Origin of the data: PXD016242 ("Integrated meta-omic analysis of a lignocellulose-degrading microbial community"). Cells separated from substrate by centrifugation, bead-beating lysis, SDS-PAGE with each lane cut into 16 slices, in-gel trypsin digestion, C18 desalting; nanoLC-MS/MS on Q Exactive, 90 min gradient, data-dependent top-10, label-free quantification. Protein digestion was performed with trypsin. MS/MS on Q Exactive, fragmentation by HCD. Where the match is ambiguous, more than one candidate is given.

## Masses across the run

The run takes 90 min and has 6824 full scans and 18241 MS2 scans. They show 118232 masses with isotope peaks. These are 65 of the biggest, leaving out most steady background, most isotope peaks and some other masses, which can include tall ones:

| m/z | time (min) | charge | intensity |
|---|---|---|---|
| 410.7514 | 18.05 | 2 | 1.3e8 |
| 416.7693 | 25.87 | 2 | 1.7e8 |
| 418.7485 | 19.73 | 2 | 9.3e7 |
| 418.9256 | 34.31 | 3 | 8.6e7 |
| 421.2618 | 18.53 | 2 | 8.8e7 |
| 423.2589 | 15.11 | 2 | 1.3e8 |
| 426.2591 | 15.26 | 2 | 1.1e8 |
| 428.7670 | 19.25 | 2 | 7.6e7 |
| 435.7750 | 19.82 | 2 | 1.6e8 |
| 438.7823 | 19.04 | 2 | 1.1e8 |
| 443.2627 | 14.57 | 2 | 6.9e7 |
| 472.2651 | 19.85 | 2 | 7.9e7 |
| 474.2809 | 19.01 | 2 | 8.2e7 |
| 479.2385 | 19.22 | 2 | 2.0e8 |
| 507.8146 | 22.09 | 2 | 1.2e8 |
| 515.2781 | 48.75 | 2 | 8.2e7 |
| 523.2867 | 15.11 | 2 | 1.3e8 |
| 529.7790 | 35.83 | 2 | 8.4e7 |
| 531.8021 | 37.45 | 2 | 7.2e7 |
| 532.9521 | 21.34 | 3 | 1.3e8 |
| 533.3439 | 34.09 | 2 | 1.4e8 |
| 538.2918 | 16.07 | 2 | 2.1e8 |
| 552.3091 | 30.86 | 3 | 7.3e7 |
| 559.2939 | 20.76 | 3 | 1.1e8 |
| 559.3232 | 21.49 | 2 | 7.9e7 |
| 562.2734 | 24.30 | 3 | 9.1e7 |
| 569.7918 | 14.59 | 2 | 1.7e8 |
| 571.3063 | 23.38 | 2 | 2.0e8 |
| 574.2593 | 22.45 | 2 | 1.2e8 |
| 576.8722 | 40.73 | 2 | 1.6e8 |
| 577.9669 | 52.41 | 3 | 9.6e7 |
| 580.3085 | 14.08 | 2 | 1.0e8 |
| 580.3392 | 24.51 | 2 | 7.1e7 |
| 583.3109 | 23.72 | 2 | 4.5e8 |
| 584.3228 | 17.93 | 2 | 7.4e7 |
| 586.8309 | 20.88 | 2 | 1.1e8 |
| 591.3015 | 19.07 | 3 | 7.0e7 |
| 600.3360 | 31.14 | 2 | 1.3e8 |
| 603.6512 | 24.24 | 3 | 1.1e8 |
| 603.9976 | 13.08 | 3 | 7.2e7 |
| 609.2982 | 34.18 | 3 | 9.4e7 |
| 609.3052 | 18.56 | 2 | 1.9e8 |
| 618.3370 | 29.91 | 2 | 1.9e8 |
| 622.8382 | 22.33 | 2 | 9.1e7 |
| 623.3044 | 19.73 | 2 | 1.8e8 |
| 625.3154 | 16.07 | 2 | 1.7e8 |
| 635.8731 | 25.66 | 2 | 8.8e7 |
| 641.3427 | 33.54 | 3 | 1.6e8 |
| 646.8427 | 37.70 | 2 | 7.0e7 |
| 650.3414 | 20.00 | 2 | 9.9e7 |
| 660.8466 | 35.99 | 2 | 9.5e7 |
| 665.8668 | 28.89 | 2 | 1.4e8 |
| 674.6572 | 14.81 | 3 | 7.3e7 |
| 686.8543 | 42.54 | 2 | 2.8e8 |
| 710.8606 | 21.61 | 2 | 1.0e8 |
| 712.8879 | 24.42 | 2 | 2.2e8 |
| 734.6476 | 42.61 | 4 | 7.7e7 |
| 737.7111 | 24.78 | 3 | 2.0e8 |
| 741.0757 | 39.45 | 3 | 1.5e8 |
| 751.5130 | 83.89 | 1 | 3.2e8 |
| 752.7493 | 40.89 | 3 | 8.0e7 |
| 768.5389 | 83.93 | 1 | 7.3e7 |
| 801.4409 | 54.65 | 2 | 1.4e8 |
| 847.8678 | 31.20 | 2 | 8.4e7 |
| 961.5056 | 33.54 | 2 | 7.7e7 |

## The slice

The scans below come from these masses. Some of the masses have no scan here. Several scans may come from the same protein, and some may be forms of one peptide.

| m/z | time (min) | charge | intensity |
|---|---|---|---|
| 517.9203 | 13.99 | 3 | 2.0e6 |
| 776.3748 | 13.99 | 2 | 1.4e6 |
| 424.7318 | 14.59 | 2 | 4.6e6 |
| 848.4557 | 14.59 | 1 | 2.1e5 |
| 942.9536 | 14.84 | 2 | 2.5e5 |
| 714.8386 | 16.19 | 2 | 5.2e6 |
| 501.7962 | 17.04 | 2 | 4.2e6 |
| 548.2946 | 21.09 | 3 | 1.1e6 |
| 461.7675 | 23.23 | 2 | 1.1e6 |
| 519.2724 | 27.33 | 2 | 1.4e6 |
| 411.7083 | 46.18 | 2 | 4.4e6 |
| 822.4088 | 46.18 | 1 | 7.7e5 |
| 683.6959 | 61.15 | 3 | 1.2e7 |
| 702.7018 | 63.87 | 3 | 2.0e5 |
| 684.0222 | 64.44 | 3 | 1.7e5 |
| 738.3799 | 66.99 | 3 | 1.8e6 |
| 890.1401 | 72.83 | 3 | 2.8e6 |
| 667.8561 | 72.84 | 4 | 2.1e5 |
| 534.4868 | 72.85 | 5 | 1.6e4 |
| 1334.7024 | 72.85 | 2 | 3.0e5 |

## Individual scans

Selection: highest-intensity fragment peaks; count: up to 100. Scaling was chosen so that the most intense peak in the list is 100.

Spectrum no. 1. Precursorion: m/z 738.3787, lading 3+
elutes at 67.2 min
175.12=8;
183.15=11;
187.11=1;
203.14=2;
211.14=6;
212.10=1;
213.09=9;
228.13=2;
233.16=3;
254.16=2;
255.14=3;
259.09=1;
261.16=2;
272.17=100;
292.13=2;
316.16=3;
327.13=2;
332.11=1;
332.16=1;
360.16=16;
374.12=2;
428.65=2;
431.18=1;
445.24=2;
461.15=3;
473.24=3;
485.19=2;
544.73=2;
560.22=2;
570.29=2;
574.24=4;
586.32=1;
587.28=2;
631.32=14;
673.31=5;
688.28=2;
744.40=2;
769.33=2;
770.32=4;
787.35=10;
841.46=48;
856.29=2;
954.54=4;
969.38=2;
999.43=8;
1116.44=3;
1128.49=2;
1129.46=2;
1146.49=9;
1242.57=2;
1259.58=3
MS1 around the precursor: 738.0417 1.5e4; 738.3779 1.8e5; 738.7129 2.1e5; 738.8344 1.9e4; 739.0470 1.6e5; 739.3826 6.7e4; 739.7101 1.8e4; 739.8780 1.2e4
Marked peaks:
| m/z | ion |
|---|---|
| 272.17 | y2 |
| 841.46 | y7 |
| 360.16 | int(PDF) |
| 631.32 | y5 |
| 183.15 | int(LP-CO) |
| 787.35 | b7 |
| 1146.49 | b10 |
| 213.09 | int(PD) |
| 175.12 | y1 |
| 999.43 | b9 |
| 211.14 | int(LP) |
| 673.31 | b6 |
| 954.54 | y8 |
| 770.32 | b7-NH3 |
| 473.24 | int(PDFI) |
| 1259.58 | b11 |
| 255.14 | y2-NH3 |
| 461.15 | int(SDEE) |
| 316.16 | y5++ |
| 233.16 | int(FI-CO) |
| 1129.46 | b10-NH3 |
| 261.16 | int(FI) |
| 1128.49 | b10-H2O |
| 570.29 | int(PLPFD) |
| 327.13 | int(NPD) |
| 560.22 | b5 |
| 228.13 | int(LN) |
| 374.12 | int(DEE) |
| 769.33 | b7-H2O |
| 744.40 | y6 |
| 254.16 | y2-H2O |
| 187.11 | b2 |
| 259.09 | int(EE) |
| 212.10 | int(NP) |
| 586.32 | int(PDFIL) |
| 332.11 | int(SDE) |
| 431.18 | b4 |
Possible sequences:
- VSDEELNPDFILPLPFDPR | 99%
Source protein: Malic protein NAD-binding protein (Cthe_0344, A3DCA3, Acetivibrio thermocellus)

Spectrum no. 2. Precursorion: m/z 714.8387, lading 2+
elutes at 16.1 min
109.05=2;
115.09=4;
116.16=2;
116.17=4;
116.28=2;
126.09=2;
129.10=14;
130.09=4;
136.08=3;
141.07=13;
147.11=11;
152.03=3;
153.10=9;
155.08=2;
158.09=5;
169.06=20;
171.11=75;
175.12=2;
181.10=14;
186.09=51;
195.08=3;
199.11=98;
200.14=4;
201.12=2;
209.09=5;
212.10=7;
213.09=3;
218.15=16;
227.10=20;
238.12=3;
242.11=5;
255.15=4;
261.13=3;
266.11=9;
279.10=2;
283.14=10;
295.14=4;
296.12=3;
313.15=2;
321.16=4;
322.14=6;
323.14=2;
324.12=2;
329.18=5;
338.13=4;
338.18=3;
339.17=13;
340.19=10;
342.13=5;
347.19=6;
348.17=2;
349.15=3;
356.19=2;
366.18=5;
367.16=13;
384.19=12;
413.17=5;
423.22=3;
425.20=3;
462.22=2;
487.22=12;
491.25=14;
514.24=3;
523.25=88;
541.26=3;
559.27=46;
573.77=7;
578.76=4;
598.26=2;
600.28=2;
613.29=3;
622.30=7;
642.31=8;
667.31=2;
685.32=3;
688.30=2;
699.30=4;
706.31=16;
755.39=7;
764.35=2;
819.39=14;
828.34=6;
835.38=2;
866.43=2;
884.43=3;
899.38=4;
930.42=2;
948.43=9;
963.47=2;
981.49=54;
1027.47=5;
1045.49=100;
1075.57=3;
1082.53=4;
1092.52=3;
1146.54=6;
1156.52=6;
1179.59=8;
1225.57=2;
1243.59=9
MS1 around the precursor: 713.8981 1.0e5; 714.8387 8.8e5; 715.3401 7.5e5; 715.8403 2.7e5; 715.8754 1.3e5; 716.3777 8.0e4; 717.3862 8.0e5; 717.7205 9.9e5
Marked peaks:
| m/z | ion |
|---|---|
| 1045.49 | y9 |
| 199.11 | int(PT) |
| 523.25 | y9++ |
| 171.11 | int(PT-CO) |
| 981.49 | y9-CH4SO |
| 186.09 | b2 |
| 559.27 | y5 |
| 227.10 | int(PE) |
| 169.06 | b2-NH3 |
| 218.15 | y2 |
| 706.31 | y6 |
| 819.39 | y7 |
| 181.10 | int(PT-H2O) |
| 129.10 | y1-H2O |
| 491.25 | y9-CH4SO++ |
| 367.16 | b4-NH3 |
| 384.19 | b4 |
| 487.22 | int(PEIM[Oxidation]) |
| 147.11 | y1 |
| 283.14 | b3 |
| 340.19 | int(PEI) |
| 266.11 | b3-NH3 |
| 1243.59 | y11 |
| 948.43 | y8 |
| 642.31 | y6-CH4SO |
| 1179.59 | y11-CH4SO |
| 622.30 | y11++ |
| 212.10 | int(NP) |
| 573.77 | y10++ |
| 755.39 | y7-CH4SO |
| 1146.54 | y10 |
| 347.19 | y3 |
| 209.09 | int(PE-H2O) |
| 329.18 | y3-H2O |
| 342.13 | int(PDE) |
| 158.09 | a2 |
| 366.18 | b4-H2O |
| 413.17 | int(PDEA) |
| 1027.47 | y9-H2O |
| 699.30 | int(PEIM[Oxidation]PD) |
| 130.09 | y1-NH3 |
| 295.14 | int(NPT-H2O) |
| 1082.53 | y10-CH4SO |
| 255.15 | a3 |
| 200.14 | y2-H2O |
| 425.20 | int(PTPE) |
| 884.43 | y8-CH4SO |
| 213.09 | int(PD) |
| 541.26 | y5-H2O |
| 613.29 | y11-H2O++ |
| 514.24 | y9-H2O++ |
| 685.32 | int(PTPEIM[Oxidation]) |
| 261.13 | int(IM[Oxidation]) |
| 356.19 | a4 |
| 313.15 | int(NPT) |
| 930.42 | y8-H2O |
| 324.12 | int(PDE-H2O) |
| 201.12 | y2-NH3 |
| 462.22 | y4 |
| 688.30 | y6-H2O |
| 1225.57 | y11-H2O |
Possible sequences:
- ANPTPEIM[Oxidation]PDEAK | 99%
Source protein: Malic protein NAD-binding protein (Cthe_0344, A3DCA3, Acetivibrio thermocellus)

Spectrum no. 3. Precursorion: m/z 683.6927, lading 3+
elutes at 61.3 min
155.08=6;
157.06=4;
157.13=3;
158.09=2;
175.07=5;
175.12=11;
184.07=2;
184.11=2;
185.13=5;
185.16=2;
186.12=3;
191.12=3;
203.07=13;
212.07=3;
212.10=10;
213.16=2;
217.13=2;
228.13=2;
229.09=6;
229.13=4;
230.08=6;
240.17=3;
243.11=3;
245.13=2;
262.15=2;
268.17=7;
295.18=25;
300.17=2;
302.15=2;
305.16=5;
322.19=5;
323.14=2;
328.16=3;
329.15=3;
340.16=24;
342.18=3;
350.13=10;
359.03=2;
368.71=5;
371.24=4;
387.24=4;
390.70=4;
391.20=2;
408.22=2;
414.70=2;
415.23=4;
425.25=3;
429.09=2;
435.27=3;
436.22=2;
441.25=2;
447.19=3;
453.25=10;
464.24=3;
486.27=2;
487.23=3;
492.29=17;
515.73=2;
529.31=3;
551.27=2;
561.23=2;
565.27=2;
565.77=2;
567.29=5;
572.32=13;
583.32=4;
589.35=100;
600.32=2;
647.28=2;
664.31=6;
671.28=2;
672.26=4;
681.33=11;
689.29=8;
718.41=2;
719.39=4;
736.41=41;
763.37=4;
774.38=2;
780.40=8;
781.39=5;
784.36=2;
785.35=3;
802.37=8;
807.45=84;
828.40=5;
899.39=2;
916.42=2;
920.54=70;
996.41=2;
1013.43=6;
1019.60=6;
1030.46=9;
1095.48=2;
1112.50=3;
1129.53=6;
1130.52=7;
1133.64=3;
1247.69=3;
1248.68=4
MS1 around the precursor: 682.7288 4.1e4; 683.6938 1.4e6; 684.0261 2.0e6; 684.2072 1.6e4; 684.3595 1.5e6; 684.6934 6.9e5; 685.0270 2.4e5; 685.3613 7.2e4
Marked peaks:
| m/z | ion |
|---|---|
| 589.35 | y5 |
| 807.45 | y7 |
| 920.54 | y8 |
| 736.41 | y6 |
| 295.18 | y5++ |
| 340.16 | int(PNQ) |
| 492.29 | y4 |
| 572.32 | y5-NH3 |
| 203.07 | b2 |
| 175.12 | y1 |
| 681.33 | int(PNQINN) |
| 453.25 | int(PNQI) |
| 212.10 | int(PN) |
| 350.13 | b3 |
| 1030.46 | b9 |
| 689.29 | b6 |
| 802.37 | b7 |
| 268.17 | int(PGI) |
| 1130.52 | b10 isotope |
| 155.08 | int(PG) |
| 1129.53 | b10 |
| 1013.43 | b9-NH3 |
| 229.09 | int(NN) |
| 1019.60 | y9 |
| 368.71 | y6++ |
| 567.29 | int(PNQIN) |
| 175.07 | a2 |
| 305.16 | y2-NH3 |
| 185.13 | int(LA) |
| 322.19 | y2 |
| 415.23 | int(FPGI) |
| 672.26 | b6-NH3 |
| 719.39 | y6-NH3 |
| 243.11 | int(NQ) |
| 1112.50 | b10-NH3 |
| 342.18 | int(INN) |
| 435.27 | y3 |
| 328.16 | int(NNV) |
| 487.23 | int(FPNQ) |
| 1247.69 | y11 |
| 157.13 | int(LA-CO) |
| 447.19 | b4 |
| 1133.64 | y10 |
| 785.35 | b7-NH3 |
| 916.42 | b8 |
| 228.13 | int(IN) |
| 245.13 | int(FP) |
| 561.23 | b5 |
| 217.13 | int(FP-CO) |
| 671.28 | b6-H2O |
| 784.36 | b7-H2O |
| 774.38 | a7 |
| 213.16 | int(VL) |
| 441.25 | int(INNV) |
| 158.09 | y1-NH3 |
| 185.16 | int(VL-CO) |
| 899.39 | b8-NH3 |
| 302.15 | int(FPG) |
| 184.11 | int(PN-CO) |
Possible sequences:
- SDFPNQINNVLAFPGIFR | 99%
Source protein: Malic protein NAD-binding protein (Cthe_0344, A3DCA3, Acetivibrio thermocellus)

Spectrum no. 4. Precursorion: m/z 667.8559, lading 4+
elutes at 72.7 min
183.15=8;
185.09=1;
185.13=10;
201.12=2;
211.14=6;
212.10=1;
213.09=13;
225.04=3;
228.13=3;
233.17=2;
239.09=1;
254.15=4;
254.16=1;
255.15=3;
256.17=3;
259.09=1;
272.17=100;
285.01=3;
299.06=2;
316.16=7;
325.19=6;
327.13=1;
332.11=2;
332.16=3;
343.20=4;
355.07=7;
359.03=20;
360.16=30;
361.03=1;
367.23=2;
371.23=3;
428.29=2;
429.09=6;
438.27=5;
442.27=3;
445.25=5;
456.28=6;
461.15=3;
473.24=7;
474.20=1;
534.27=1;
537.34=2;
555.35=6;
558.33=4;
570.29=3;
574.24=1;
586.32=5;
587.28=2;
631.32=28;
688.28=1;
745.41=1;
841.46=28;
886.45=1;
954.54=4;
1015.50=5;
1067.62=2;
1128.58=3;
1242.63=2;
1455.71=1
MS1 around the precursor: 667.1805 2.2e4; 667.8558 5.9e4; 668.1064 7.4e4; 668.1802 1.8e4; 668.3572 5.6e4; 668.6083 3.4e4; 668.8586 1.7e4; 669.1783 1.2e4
Relative to scan 1, the neutral mass is about 455.28 Da heavier. The peaks in common include scan 1's y2, y5, y5++, y7 and y8. Shifted by that mass: scan 1's b4 to 886.45 (b9 here), b5 to 1015.50 (b10 here), b6 to 1128.58 (b11 here), b7 to 1242.63 (b12 here).
Marked peaks:
| m/z | ion |
|---|---|
| 272.17 | y2 |
| 360.16 | int(PDF) |
| 631.32 | y5 |
| 841.46 | y7 |
| 213.09 | int(PD) |
| 185.13 | b2 |
| 183.15 | int(LP-CO) |
| 473.24 | int(PDFI) |
| 316.16 | y5++ |
| 555.35 | b6 |
| 325.19 | b4-H2O |
| 211.14 | int(LP) |
| 456.28 | b5 |
| 438.27 | b5-H2O |
| 586.32 | int(PDFIL) |
| 1015.50 | b10 |
| 343.20 | b4 |
| 954.54 | y8 |
| 371.23 | int(ASLV) |
| 570.29 | int(PLPFD) |
| 256.17 | b3 |
| 1128.58 | b11 |
| 255.15 | y2-NH3 |
| 461.15 | int(SDEE) |
| 228.13 | int(LN) |
| 537.34 | b6-H2O |
| 201.12 | int(SL) |
| 1242.63 | b12 |
| 428.29 | a5 |
| 332.11 | int(SDE) |
| 1067.62 | y9 |
| 185.09 | int(PD-CO) |
| 474.20 | int(NPDF) |
| 212.10 | int(NP) |
| 254.16 | y2-H2O |
| 327.13 | int(NPD) |
| 534.27 | y4 |
| 886.45 | b9 |
| 259.09 | int(EE) |
Possible sequences:
- AIASLVSDEELNPDFILPLPFDPR | 99%
Source protein: Malic protein NAD-binding protein (Cthe_0344, A3DCA3, Acetivibrio thermocellus)

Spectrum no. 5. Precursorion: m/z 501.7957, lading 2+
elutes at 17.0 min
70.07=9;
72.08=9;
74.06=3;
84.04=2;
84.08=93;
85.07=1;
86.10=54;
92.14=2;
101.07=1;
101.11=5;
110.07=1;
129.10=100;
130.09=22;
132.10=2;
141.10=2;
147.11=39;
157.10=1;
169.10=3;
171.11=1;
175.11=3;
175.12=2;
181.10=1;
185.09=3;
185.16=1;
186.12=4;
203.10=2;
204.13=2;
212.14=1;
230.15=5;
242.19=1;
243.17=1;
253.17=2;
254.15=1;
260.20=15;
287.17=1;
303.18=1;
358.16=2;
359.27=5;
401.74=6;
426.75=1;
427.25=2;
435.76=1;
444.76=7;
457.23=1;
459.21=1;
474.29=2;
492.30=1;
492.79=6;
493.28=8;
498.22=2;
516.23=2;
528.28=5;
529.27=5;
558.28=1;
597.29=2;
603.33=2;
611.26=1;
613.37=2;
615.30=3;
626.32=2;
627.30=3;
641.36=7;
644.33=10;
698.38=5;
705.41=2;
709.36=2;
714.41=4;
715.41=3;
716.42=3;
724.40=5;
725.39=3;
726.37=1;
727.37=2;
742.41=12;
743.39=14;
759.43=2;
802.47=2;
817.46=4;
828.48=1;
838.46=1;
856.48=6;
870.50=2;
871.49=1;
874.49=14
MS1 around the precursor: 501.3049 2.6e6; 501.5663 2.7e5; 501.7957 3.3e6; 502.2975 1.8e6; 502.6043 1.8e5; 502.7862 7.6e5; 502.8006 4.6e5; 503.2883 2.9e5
Marked peaks:
| m/z | ion |
|---|---|
| 129.10 | y1-H2O |
| 84.08 | imm K-NH3 |
| 86.10 | imm L/I |
| 147.11 | y1 |
| 130.09 | y1-NH3 |
| 260.20 | y2 |
| 874.49 | y8 |
| 743.39 | b7 |
| 644.33 | b6 |
| 72.08 | imm V |
| 493.28 | precursor-NH3++ |
| 492.79 | precursor-H2O++ |
| 856.48 | b8 |
| 359.27 | y3 |
| 101.11 | a1 |
| 186.12 | b2 |
| 817.46 | y7 |
| 725.39 | b7-H2O |
| 74.06 | imm T |
| 716.42 | y6 |
| 627.30 | b6-NH3 |
| 169.10 | b2-NH3 |
| 84.04 | imm E-H2O |
| 603.33 | y5 |
| 474.29 | y4 |
| 626.32 | b6-H2O |
| 358.16 | int(LED) |
| 459.21 | int(TLED) |
| 726.37 | b7-NH3 |
| 838.46 | b8-H2O |
| 828.48 | a8 |
| 287.17 | b3 |
| 243.17 | y2-NH3 |
| 242.19 | y2-H2O |
| 457.23 | int(LEDV) |
Possible sequences:
- KGTLEDVIK | 99%
Source protein: Malic protein NAD-binding protein (Cthe_0344, A3DCA3, Acetivibrio thermocellus)

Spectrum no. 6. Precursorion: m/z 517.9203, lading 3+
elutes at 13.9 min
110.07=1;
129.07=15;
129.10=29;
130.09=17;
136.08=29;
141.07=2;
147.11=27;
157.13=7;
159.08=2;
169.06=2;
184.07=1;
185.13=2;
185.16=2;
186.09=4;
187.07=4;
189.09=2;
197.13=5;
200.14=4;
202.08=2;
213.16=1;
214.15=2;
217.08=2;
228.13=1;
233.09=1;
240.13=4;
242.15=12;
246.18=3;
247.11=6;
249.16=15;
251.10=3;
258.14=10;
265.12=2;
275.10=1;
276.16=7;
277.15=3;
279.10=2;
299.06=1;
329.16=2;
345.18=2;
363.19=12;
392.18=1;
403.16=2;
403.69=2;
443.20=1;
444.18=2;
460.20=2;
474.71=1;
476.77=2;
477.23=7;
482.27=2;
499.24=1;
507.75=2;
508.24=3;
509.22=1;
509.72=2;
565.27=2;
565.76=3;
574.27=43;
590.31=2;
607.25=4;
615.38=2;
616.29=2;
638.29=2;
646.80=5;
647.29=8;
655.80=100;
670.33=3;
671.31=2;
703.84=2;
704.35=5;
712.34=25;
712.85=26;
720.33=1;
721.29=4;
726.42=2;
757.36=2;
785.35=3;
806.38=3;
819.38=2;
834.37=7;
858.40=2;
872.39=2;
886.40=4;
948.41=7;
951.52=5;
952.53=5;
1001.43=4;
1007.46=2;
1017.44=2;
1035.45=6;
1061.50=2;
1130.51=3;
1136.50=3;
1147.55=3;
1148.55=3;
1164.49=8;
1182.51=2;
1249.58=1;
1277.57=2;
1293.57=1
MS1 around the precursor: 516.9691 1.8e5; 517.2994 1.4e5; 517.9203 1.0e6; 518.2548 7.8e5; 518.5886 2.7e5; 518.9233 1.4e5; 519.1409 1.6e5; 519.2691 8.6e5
Marked peaks:
| m/z | ion |
|---|---|
| 655.80 | y11++ |
| 574.27 | y10++ |
| 136.08 | imm Y |
| 129.10 | y1-H2O |
| 147.11 | y1 |
| 712.85 | y12++ isotope |
| 712.34 | y12++ |
| 130.09 | y1-NH3 |
| 249.16 | int(IY-CO) |
| 129.07 | b2 |
| 242.15 | b3 |
| 363.19 | y3 |
| 258.14 | y2-H2O |
| 647.29 | y11-NH3++ |
| 477.23 | y4 |
| 276.16 | y2 |
| 157.13 | int(AI-CO) |
| 646.80 | y11-H2O++ |
| 704.35 | y6 |
| 200.14 | int(NL-CO) |
| 565.76 | y10-NH3++ |
| 508.24 | y9-NH3++ |
| 251.10 | int(YD-CO) |
| 1130.51 | y10-NH3 |
| 277.15 | int(IY) |
| 703.84 | y12-NH3++ |
| 214.15 | a3 |
| 345.18 | y3-H2O |
| 185.13 | int(AI) |
| 217.08 | int(SE) |
| 565.27 | y10-H2O++ |
| 819.38 | y7 |
| 329.16 | int(DGR) |
| 279.10 | int(YD) |
| 189.09 | int(SE-CO) |
| 507.75 | y9-H2O++ |
| 444.18 | int(DGRD) |
| 202.08 | int(NS) |
| 460.20 | y4-NH3 |
| 590.31 | y5 |
| 392.18 | int(IYD) |
| 184.07 | int(NS-H2O) |
| 228.13 | int(NL) |
| 443.20 | int(GRDN) |
| 1293.57 | y11-NH3 |
Possible sequences:
- GAIYDGRDNLNSEK | 99%
Source protein: Malic protein NAD-binding protein (Cthe_0344, A3DCA3, Acetivibrio thermocellus)

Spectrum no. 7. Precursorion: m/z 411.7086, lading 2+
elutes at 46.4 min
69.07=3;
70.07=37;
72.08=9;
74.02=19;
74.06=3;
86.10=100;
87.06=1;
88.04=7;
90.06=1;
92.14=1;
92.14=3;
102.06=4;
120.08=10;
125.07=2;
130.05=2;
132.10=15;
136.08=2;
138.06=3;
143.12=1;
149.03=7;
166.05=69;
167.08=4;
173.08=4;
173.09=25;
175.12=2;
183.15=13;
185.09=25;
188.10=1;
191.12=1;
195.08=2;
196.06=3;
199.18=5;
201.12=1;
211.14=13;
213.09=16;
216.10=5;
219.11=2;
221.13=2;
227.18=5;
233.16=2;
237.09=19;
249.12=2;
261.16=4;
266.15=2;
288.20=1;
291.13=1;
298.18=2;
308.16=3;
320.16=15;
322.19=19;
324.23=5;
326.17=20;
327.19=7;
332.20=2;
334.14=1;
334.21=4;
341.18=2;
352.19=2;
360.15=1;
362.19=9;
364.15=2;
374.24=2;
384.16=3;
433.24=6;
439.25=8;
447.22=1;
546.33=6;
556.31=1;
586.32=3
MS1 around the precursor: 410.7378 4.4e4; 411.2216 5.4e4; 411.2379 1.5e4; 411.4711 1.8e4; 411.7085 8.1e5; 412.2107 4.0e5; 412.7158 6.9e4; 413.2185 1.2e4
Marked peaks:
| m/z | ion |
|---|---|
| 86.10 | imm L/I |
| 166.05 | y1 |
| 70.07 | imm P |
| 173.09 | y2-CH4SO |
| 185.09 | a2 |
| 326.17 | b3 |
| 237.09 | y2 |
| 213.09 | b2 |
| 320.16 | y3-CH4SO |
| 211.14 | int(PI) |
| 183.15 | int(PI-CO) |
| 120.08 | imm F |
| 439.25 | b4 |
| 88.04 | a1 |
| 433.24 | y4-CH4SO |
| 546.33 | y5-CH4SO |
| 227.18 | int(II) |
| 324.23 | int(PII) |
| 199.18 | int(II-CO) |
| 102.06 | y1-CH4SO |
| 261.16 | int(IF) |
| 586.32 | b5 |
| 308.16 | b3-H2O |
| 384.16 | y3 |
| 298.18 | a3 |
| 233.16 | int(IF-CO) |
| 195.08 | b2-H2O |
| 332.20 | int(IFA) |
| 374.24 | int(IIF) |
| 219.11 | int(FA) |
| 191.12 | int(FA-CO) |
Possible sequences:
- DPIIFAM[Oxidation] | 95%
Source protein: Malic protein NAD-binding protein (Cthe_0344, A3DCA3, Acetivibrio thermocellus)

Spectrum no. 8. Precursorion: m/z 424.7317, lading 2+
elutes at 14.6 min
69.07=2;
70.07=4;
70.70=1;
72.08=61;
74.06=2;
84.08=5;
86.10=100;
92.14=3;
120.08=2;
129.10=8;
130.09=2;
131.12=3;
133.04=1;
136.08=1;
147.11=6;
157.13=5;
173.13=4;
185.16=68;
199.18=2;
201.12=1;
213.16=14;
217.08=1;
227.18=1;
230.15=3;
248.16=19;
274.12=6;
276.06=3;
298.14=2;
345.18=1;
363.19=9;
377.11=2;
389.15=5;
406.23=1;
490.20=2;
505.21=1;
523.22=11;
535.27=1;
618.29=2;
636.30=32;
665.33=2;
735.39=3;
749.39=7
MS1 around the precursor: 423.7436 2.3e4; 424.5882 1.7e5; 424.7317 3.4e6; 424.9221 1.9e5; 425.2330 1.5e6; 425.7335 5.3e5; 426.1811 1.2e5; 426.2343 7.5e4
Marked peaks:
| m/z | ion |
|---|---|
| 86.10 | imm L/I |
| 185.16 | a2 |
| 72.08 | imm V |
| 636.30 | y5 |
| 248.16 | y2 |
| 213.16 | b2 |
| 523.22 | y4 |
| 363.19 | y3 |
| 129.10 | y1-H2O |
| 749.39 | y6 |
| 147.11 | y1 |
| 274.12 | int(LC[Carbamidomethyl]) |
| 389.15 | int(LC[Carbamidomethyl]D) |
| 84.08 | imm K-NH3 |
| 276.06 | int(C[Carbamidomethyl]D) |
| 230.15 | y2-H2O |
| 377.11 | int(C[Carbamidomethyl]DT) |
| 490.20 | int(LC[Carbamidomethyl]DT) |
| 199.18 | int(IL-CO) |
| 74.06 | imm T |
| 618.29 | y5-H2O |
| 130.09 | y1-NH3 |
| 345.18 | y3-H2O |
| 505.21 | y4-H2O |
| 227.18 | int(IL) |
| 133.04 | imm C(cam) |
| 217.08 | int(DT) |
Possible sequences:
- VILC[Carbamidomethyl]DTK | 99%
Source protein: Malic protein NAD-binding protein (Cthe_0344, A3DCA3, Acetivibrio thermocellus)

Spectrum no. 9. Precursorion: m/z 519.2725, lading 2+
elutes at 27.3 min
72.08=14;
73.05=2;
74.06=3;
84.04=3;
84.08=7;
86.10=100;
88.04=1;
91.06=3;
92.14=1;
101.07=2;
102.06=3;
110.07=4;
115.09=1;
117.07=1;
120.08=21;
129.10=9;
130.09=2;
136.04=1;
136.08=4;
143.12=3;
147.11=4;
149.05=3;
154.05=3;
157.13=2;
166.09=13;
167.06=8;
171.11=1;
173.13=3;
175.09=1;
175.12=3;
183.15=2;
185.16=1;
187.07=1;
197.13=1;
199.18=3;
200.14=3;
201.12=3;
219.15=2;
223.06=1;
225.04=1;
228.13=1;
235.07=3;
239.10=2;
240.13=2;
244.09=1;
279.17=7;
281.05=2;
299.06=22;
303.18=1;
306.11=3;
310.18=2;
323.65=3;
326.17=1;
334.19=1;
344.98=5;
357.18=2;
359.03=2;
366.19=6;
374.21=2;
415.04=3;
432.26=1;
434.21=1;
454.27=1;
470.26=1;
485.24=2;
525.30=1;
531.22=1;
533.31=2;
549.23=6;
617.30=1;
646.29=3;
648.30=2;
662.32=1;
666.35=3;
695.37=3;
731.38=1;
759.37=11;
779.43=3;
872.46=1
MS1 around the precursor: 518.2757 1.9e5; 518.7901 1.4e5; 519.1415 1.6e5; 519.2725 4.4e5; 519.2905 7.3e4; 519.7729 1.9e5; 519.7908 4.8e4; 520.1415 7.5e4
Marked peaks:
| m/z | ion |
|---|---|
| 86.10 | imm L/I |
| 120.08 | imm F |
| 166.09 | y1 |
| 759.37 | b7 |
| 84.08 | imm K-NH3 |
| 279.17 | y2 |
| 549.23 | b5 |
| 646.29 | b6 |
| 235.07 | b2 |
| 323.65 | b6++ |
| 200.14 | int(AK) |
| 306.11 | b3 |
| 695.37 | b7-CH4SO |
| 485.24 | b5-CH4SO |
| 731.38 | a7 |
| 872.46 | b8 |
| 326.17 | int(DPI) |
| 454.27 | int(KDPI) |
| 88.04 | imm D |
| 531.22 | b5-H2O |
| 434.21 | b4 |
Possible sequences:
- SM[Oxidation]AKDPIIF | 99%
Source protein: Malic protein NAD-binding protein (Cthe_0344, A3DCA3, Acetivibrio thermocellus)

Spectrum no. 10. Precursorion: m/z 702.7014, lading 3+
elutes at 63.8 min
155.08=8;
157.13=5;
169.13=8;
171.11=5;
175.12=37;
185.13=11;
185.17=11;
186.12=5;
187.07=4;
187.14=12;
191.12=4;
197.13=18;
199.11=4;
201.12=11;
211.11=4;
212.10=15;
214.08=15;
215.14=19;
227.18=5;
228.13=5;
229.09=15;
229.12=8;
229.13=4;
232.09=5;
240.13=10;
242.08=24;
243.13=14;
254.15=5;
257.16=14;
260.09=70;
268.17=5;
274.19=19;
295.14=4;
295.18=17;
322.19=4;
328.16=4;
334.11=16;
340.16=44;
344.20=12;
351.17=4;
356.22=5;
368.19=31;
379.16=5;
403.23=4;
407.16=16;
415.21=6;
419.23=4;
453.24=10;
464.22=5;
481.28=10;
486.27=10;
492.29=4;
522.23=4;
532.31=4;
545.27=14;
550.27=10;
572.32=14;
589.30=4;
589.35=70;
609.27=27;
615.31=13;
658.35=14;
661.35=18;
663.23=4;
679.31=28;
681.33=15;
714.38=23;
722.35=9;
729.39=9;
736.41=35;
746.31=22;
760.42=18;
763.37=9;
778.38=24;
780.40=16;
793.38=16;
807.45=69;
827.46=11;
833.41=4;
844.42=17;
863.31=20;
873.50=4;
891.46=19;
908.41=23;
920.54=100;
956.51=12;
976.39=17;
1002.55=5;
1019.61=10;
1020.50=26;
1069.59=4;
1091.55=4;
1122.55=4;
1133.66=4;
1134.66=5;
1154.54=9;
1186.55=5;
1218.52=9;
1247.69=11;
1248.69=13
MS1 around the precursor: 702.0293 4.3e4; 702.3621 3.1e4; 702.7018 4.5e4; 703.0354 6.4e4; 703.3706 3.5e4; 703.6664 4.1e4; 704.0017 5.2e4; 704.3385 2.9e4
Relative to scan 3, the neutral mass is about 57.03 Da heavier. Shared peaks include that scan's y4, y5, y5++, y6, y7, y8, y9 and y11. Moved by the same mass: scan 3's b2 to 260.09, b3 to 407.16, b6 to 746.31, b10 to 1186.55.
Marked peaks:
| m/z | ion |
|---|---|
| 920.54 | y8 |
| 260.09 | b2 |
| 589.35 | y5 |
| 807.45 | y7 |
| 340.16 | int(PNQ) |
| 175.12 | y1 |
| 736.41 | y6 |
| 242.08 | b2-H2O |
| 746.31 | b6 |
| 295.18 | y5++ |
| 407.16 | b3 |
| 681.33 | int(PNQINN) |
| 572.32 | y5-NH3 |
| 1248.69 | y11 isotope |
| 1247.69 | y11 |
| 1019.61 | y9 |
| 453.24 | int(PNQI) |
| 232.09 | a2 |
| 379.16 | a3 |
| 1186.55 | b10 |
| 268.17 | int(PGI) |
| 328.16 | int(NNV) |
| 492.29 | y4 |
| 322.19 | y2 |
Possible sequences:
- [Carbamidomethyl]-SDFPNQINNVLAFPGIFR | 75%
- other | 25%
Source protein: Malic protein NAD-binding protein (Cthe_0344, A3DCA3, Acetivibrio thermocellus), if the peptide is right

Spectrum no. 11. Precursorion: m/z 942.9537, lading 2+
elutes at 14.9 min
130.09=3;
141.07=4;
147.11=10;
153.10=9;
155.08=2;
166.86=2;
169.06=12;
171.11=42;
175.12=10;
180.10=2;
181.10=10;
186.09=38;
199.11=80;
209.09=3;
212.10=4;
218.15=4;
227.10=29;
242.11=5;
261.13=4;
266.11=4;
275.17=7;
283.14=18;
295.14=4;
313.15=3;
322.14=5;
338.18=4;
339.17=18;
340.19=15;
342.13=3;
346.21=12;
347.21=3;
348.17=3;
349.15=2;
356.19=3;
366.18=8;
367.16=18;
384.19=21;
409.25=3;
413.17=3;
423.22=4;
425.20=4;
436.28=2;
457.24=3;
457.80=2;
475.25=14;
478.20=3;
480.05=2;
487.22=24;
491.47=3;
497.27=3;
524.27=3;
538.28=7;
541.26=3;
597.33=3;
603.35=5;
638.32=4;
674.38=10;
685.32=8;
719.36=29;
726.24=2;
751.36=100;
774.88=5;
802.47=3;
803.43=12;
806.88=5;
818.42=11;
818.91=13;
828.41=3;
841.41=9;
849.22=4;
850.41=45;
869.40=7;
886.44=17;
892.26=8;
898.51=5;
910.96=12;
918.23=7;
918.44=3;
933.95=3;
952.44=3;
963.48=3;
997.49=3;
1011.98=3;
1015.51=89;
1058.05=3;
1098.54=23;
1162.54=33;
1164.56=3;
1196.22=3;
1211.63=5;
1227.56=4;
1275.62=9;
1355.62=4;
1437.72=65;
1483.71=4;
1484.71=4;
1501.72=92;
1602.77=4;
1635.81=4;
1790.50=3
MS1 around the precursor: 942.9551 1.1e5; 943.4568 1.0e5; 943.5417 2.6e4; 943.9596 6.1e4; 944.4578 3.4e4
Against scan 2, this peptide measures about 456.23 Da heavier. The peaks in common include that scan's b2, b3, b4, y1 and y2. Moved by the same mass: scan 2's y3 to 803.43 (y8 here), y5 to 1015.51 (y10 here), y6 to 1162.54 (y11 here), y7 to 1275.62 (y12 here), y9 to 1501.72 (y14 here).
Marked peaks:
| m/z | ion |
|---|---|
| 751.36 | y14++ |
| 1501.72 | y14 |
| 1015.51 | y10 |
| 199.11 | int(PT) |
| 1437.72 | y14-CH4SO |
| 850.41 | y16++ |
| 171.11 | int(PT-CO) |
| 186.09 | b2 |
| 1162.54 | y11 |
| 227.10 | int(PE) |
| 719.36 | y14-CH4SO++ |
| 487.22 | int(PEIM[Oxidation]) |
| 1098.54 | y11-CH4SO |
| 384.19 | b4 |
| 367.16 | b4-NH3 |
| 283.14 | b3 |
| 340.19 | int(PEI) |
| 475.25 | y5 |
| 818.91 | y16-CH4SO++ isotope |
| 803.43 | y8 |
| 169.06 | b2-NH3 |
| 910.96 | precursor-CH4SO++ |
| 346.21 | y4 |
| 818.42 | y16-CH4SO++ |
| 674.38 | y7 |
| 147.11 | y1 |
| 181.10 | int(PT-H2O) |
| 1275.62 | y12 |
| 841.41 | y16-H2O++ |
| 685.32 | int(PTPEIM[Oxidation]) |
| 366.18 | b4-H2O |
| 275.17 | y3 |
| 538.28 | int(PTPEI) |
| 603.35 | y6 |
| 1211.63 | y12-CH4SO |
| 638.32 | y12++ |
| 425.20 | int(PTPE) |
| 1635.81 | y16-CH4SO |
| 295.14 | int(NPT-H2O) |
| 1484.71 | y14-H2O isotope |
| 261.13 | int(IM[Oxidation]) |
| 218.15 | y2 |
| 266.11 | b3-NH3 |
| 1602.77 | y15 |
| 1483.71 | y14-H2O |
| 212.10 | int(NP) |
| 413.17 | int(PDEA) |
| 313.15 | int(NPT) |
| 997.49 | y10-H2O |
| 130.09 | y1-NH3 |
| 457.24 | y5-H2O |
| 209.09 | int(PE-H2O) |
| 356.19 | a4 |
| 541.26 | int(PDEAK) |
| 933.95 | precursor-H2O++ |
| 342.13 | int(PDE) |
Possible sequences:
- ANPTPEIM[Oxidation]PDEAKEAGAK | 99%
Source protein: Malic protein NAD-binding protein (Cthe_0344, A3DCA3, Acetivibrio thermocellus)

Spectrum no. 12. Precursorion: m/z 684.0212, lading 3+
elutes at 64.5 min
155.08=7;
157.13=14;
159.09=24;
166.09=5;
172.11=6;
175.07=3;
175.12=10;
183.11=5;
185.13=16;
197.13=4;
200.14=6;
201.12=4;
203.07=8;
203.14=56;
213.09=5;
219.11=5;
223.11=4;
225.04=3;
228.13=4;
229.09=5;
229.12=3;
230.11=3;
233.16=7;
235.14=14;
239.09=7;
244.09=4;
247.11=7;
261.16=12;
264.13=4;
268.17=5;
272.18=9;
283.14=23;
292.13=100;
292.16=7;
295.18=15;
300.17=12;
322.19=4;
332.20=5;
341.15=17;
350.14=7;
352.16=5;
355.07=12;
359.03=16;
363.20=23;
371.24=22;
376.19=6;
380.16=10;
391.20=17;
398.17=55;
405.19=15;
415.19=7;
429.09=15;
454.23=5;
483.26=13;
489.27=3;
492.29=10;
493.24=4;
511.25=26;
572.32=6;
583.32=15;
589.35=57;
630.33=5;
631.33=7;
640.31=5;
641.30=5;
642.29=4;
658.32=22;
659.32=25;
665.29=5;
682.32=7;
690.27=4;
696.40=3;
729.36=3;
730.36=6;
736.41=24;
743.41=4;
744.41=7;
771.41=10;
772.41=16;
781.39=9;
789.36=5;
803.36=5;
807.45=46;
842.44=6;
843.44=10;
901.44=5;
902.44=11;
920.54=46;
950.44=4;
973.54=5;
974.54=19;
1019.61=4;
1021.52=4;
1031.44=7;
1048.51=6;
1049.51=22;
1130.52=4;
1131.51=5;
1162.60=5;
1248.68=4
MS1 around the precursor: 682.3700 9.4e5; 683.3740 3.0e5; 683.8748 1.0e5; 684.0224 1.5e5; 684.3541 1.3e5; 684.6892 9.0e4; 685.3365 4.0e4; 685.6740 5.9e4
Marked peaks:
| m/z | ion |
|---|---|
| 589.35 | y5 |
| 920.54 | y8 |
| 807.45 | y7 |
| 736.41 | y6 |
| 341.15 | int(PNQ[Deamidated]) |
| 295.18 | y5++ |
| 492.29 | y4 |
| 175.12 | y1 |
| 203.07 | b2 |
| 682.32 | int(PNQ[Deamidated]INN) |
| 350.14 | b3 |
| 1031.44 | b9 |
| 842.44 | y15-NH3++ |
| 572.32 | y5-NH3 |
| 803.36 | b7 |
| 268.17 | int(PGI) |
| 332.20 | int(LAF) |
| 454.23 | int(PNQ[Deamidated]I) |
| 690.27 | b6 |
| 322.19 | y2 |
| 1019.61 | y9 |
| 1130.52 | b10 |
| 175.07 | a2 |
Possible sequences:
- SDFPNQ[Deamidated]INNVLAFPGIFR | 45%
- SDFPN[Deamidated]QINNVLAFPGIFR | 45%
These differ only in where the modification sits.
Source protein: Malic protein NAD-binding protein (Cthe_0344, A3DCA3, Acetivibrio thermocellus)

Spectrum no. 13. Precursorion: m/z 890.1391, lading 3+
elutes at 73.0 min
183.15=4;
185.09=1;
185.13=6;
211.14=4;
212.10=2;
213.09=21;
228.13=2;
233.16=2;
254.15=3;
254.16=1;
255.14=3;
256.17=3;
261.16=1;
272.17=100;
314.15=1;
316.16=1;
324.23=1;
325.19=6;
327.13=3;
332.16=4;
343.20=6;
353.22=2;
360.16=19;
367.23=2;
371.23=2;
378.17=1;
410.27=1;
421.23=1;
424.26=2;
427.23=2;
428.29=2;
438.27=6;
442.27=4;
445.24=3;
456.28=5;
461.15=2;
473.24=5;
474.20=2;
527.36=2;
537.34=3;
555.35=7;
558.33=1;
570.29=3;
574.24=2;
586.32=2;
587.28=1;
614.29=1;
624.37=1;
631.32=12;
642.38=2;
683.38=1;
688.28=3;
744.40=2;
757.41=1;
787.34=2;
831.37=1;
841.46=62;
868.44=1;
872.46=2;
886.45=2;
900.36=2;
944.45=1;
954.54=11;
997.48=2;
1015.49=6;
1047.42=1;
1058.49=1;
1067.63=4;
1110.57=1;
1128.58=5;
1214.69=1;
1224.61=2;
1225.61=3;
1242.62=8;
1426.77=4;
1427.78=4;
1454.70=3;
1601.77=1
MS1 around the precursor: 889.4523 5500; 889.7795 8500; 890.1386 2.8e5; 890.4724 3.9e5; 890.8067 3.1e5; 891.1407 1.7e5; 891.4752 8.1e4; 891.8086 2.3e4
The same neutral mass as scan 4, at another charge and at about the same time. Shared peaks include scan 4's b11, b12, y2, y5, y5++, y7, y8 and y9.
Marked peaks:
| m/z | ion |
|---|---|
| 272.17 | y2 |
| 841.46 | y7 |
| 213.09 | int(PD) |
| 360.16 | int(PDF) |
| 631.32 | y5 |
| 954.54 | y8 |
| 1242.62 | b12 |
| 555.35 | b6 |
| 325.19 | b4-H2O |
| 1015.49 | b10 |
| 185.13 | b2 |
| 438.27 | b5-H2O |
| 343.20 | b4 |
| 1128.58 | b11 |
| 456.28 | b5 |
| 473.24 | int(PDFI) |
| 183.15 | int(LP-CO) |
| 1067.63 | y9 |
| 1427.78 | y12 isotope |
| 211.14 | int(LP) |
| 1426.77 | y12 |
| 537.34 | b6-H2O |
| 255.14 | y2-NH3 |
| 256.17 | b3 |
| 1454.70 | b14 |
| 570.29 | int(PLPFD) |
| 327.13 | int(NPD) |
| 461.15 | int(SDEE) |
| 886.45 | b9 |
| 212.10 | int(NP) |
| 228.13 | int(LN) |
| 428.29 | a5 |
| 997.48 | b10-H2O |
| 586.32 | int(PDFIL) |
| 527.36 | a6 |
| 744.40 | y6 |
| 371.23 | int(ASLV) |
| 1224.61 | b12-H2O |
| 642.38 | b7 |
| 233.16 | int(FI-CO) |
| 474.20 | int(NPDF) |
| 757.41 | b8 |
| 261.16 | int(FI) |
| 1601.77 | b15 |
| 1110.57 | b11-H2O |
| 1214.69 | y10 |
| 185.09 | int(PD-CO) |
| 254.16 | y2-H2O |
| 614.29 | y5-NH3 |
| 324.23 | int(ILP) |
| 316.16 | y5++ |
| 868.44 | b9-H2O |
| 624.37 | b7-H2O |
| 421.23 | y7++ |
Possible sequences:
- AIASLVSDEELNPDFILPLPFDPR | 99%
Source protein: Malic protein NAD-binding protein (Cthe_0344, A3DCA3, Acetivibrio thermocellus)

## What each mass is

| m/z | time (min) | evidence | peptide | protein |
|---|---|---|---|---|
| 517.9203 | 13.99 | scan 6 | GAIYDGRDNLNSEK | Malic protein NAD-binding protein (A3DCA3) |
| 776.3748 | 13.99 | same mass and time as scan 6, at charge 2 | GAIYDGRDNLNSEK | Malic protein NAD-binding protein (A3DCA3) |
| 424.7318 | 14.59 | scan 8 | VILC[Carbamidomethyl]DTK | Malic protein NAD-binding protein (A3DCA3) |
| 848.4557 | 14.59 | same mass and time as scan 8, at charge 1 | VILC[Carbamidomethyl]DTK | Malic protein NAD-binding protein (A3DCA3) |
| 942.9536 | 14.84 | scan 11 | ANPTPEIM[Oxidation]PDEAKEAGAK | Malic protein NAD-binding protein (A3DCA3) |
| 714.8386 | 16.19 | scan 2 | ANPTPEIM[Oxidation]PDEAK | Malic protein NAD-binding protein (A3DCA3) |
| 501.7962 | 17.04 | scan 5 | KGTLEDVIK | Malic protein NAD-binding protein (A3DCA3) |
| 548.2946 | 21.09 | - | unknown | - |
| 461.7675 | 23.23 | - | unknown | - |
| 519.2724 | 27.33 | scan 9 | SM[Oxidation]AKDPIIF | Malic protein NAD-binding protein (A3DCA3) |
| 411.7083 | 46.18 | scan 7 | DPIIFAM[Oxidation] | Malic protein NAD-binding protein (A3DCA3) |
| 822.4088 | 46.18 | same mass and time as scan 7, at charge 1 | DPIIFAM[Oxidation] | Malic protein NAD-binding protein (A3DCA3) |
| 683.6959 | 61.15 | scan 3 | SDFPNQINNVLAFPGIFR | Malic protein NAD-binding protein (A3DCA3) |
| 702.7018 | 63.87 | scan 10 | [Carbamidomethyl]-SDFPNQINNVLAFPGIFR (uncertain) | Malic protein NAD-binding protein (A3DCA3), if the peptide is right |
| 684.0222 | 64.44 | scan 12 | SDFPNQ[Deamidated]INNVLAFPGIFR (site uncertain) | Malic protein NAD-binding protein (A3DCA3) |
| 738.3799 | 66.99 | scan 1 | VSDEELNPDFILPLPFDPR | Malic protein NAD-binding protein (A3DCA3) |
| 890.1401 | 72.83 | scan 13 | AIASLVSDEELNPDFILPLPFDPR | Malic protein NAD-binding protein (A3DCA3) |
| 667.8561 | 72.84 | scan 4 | AIASLVSDEELNPDFILPLPFDPR | Malic protein NAD-binding protein (A3DCA3) |
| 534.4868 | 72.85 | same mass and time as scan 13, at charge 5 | AIASLVSDEELNPDFILPLPFDPR | Malic protein NAD-binding protein (A3DCA3) |
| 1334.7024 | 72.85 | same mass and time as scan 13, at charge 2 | AIASLVSDEELNPDFILPLPFDPR | Malic protein NAD-binding protein (A3DCA3) |

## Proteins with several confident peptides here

- Scans 1, 2, 3, 4, 5, 6, 7, 8, 9, 11, 12 and 13: 10 peptides of Malic protein NAD-binding protein (Cthe_0344, A3DCA3, Acetivibrio thermocellus). These scans cover residues 211-231, 244-252, 273-301, 308-325 and 346-369 of its 390 residues. Scan 10 may belong here too.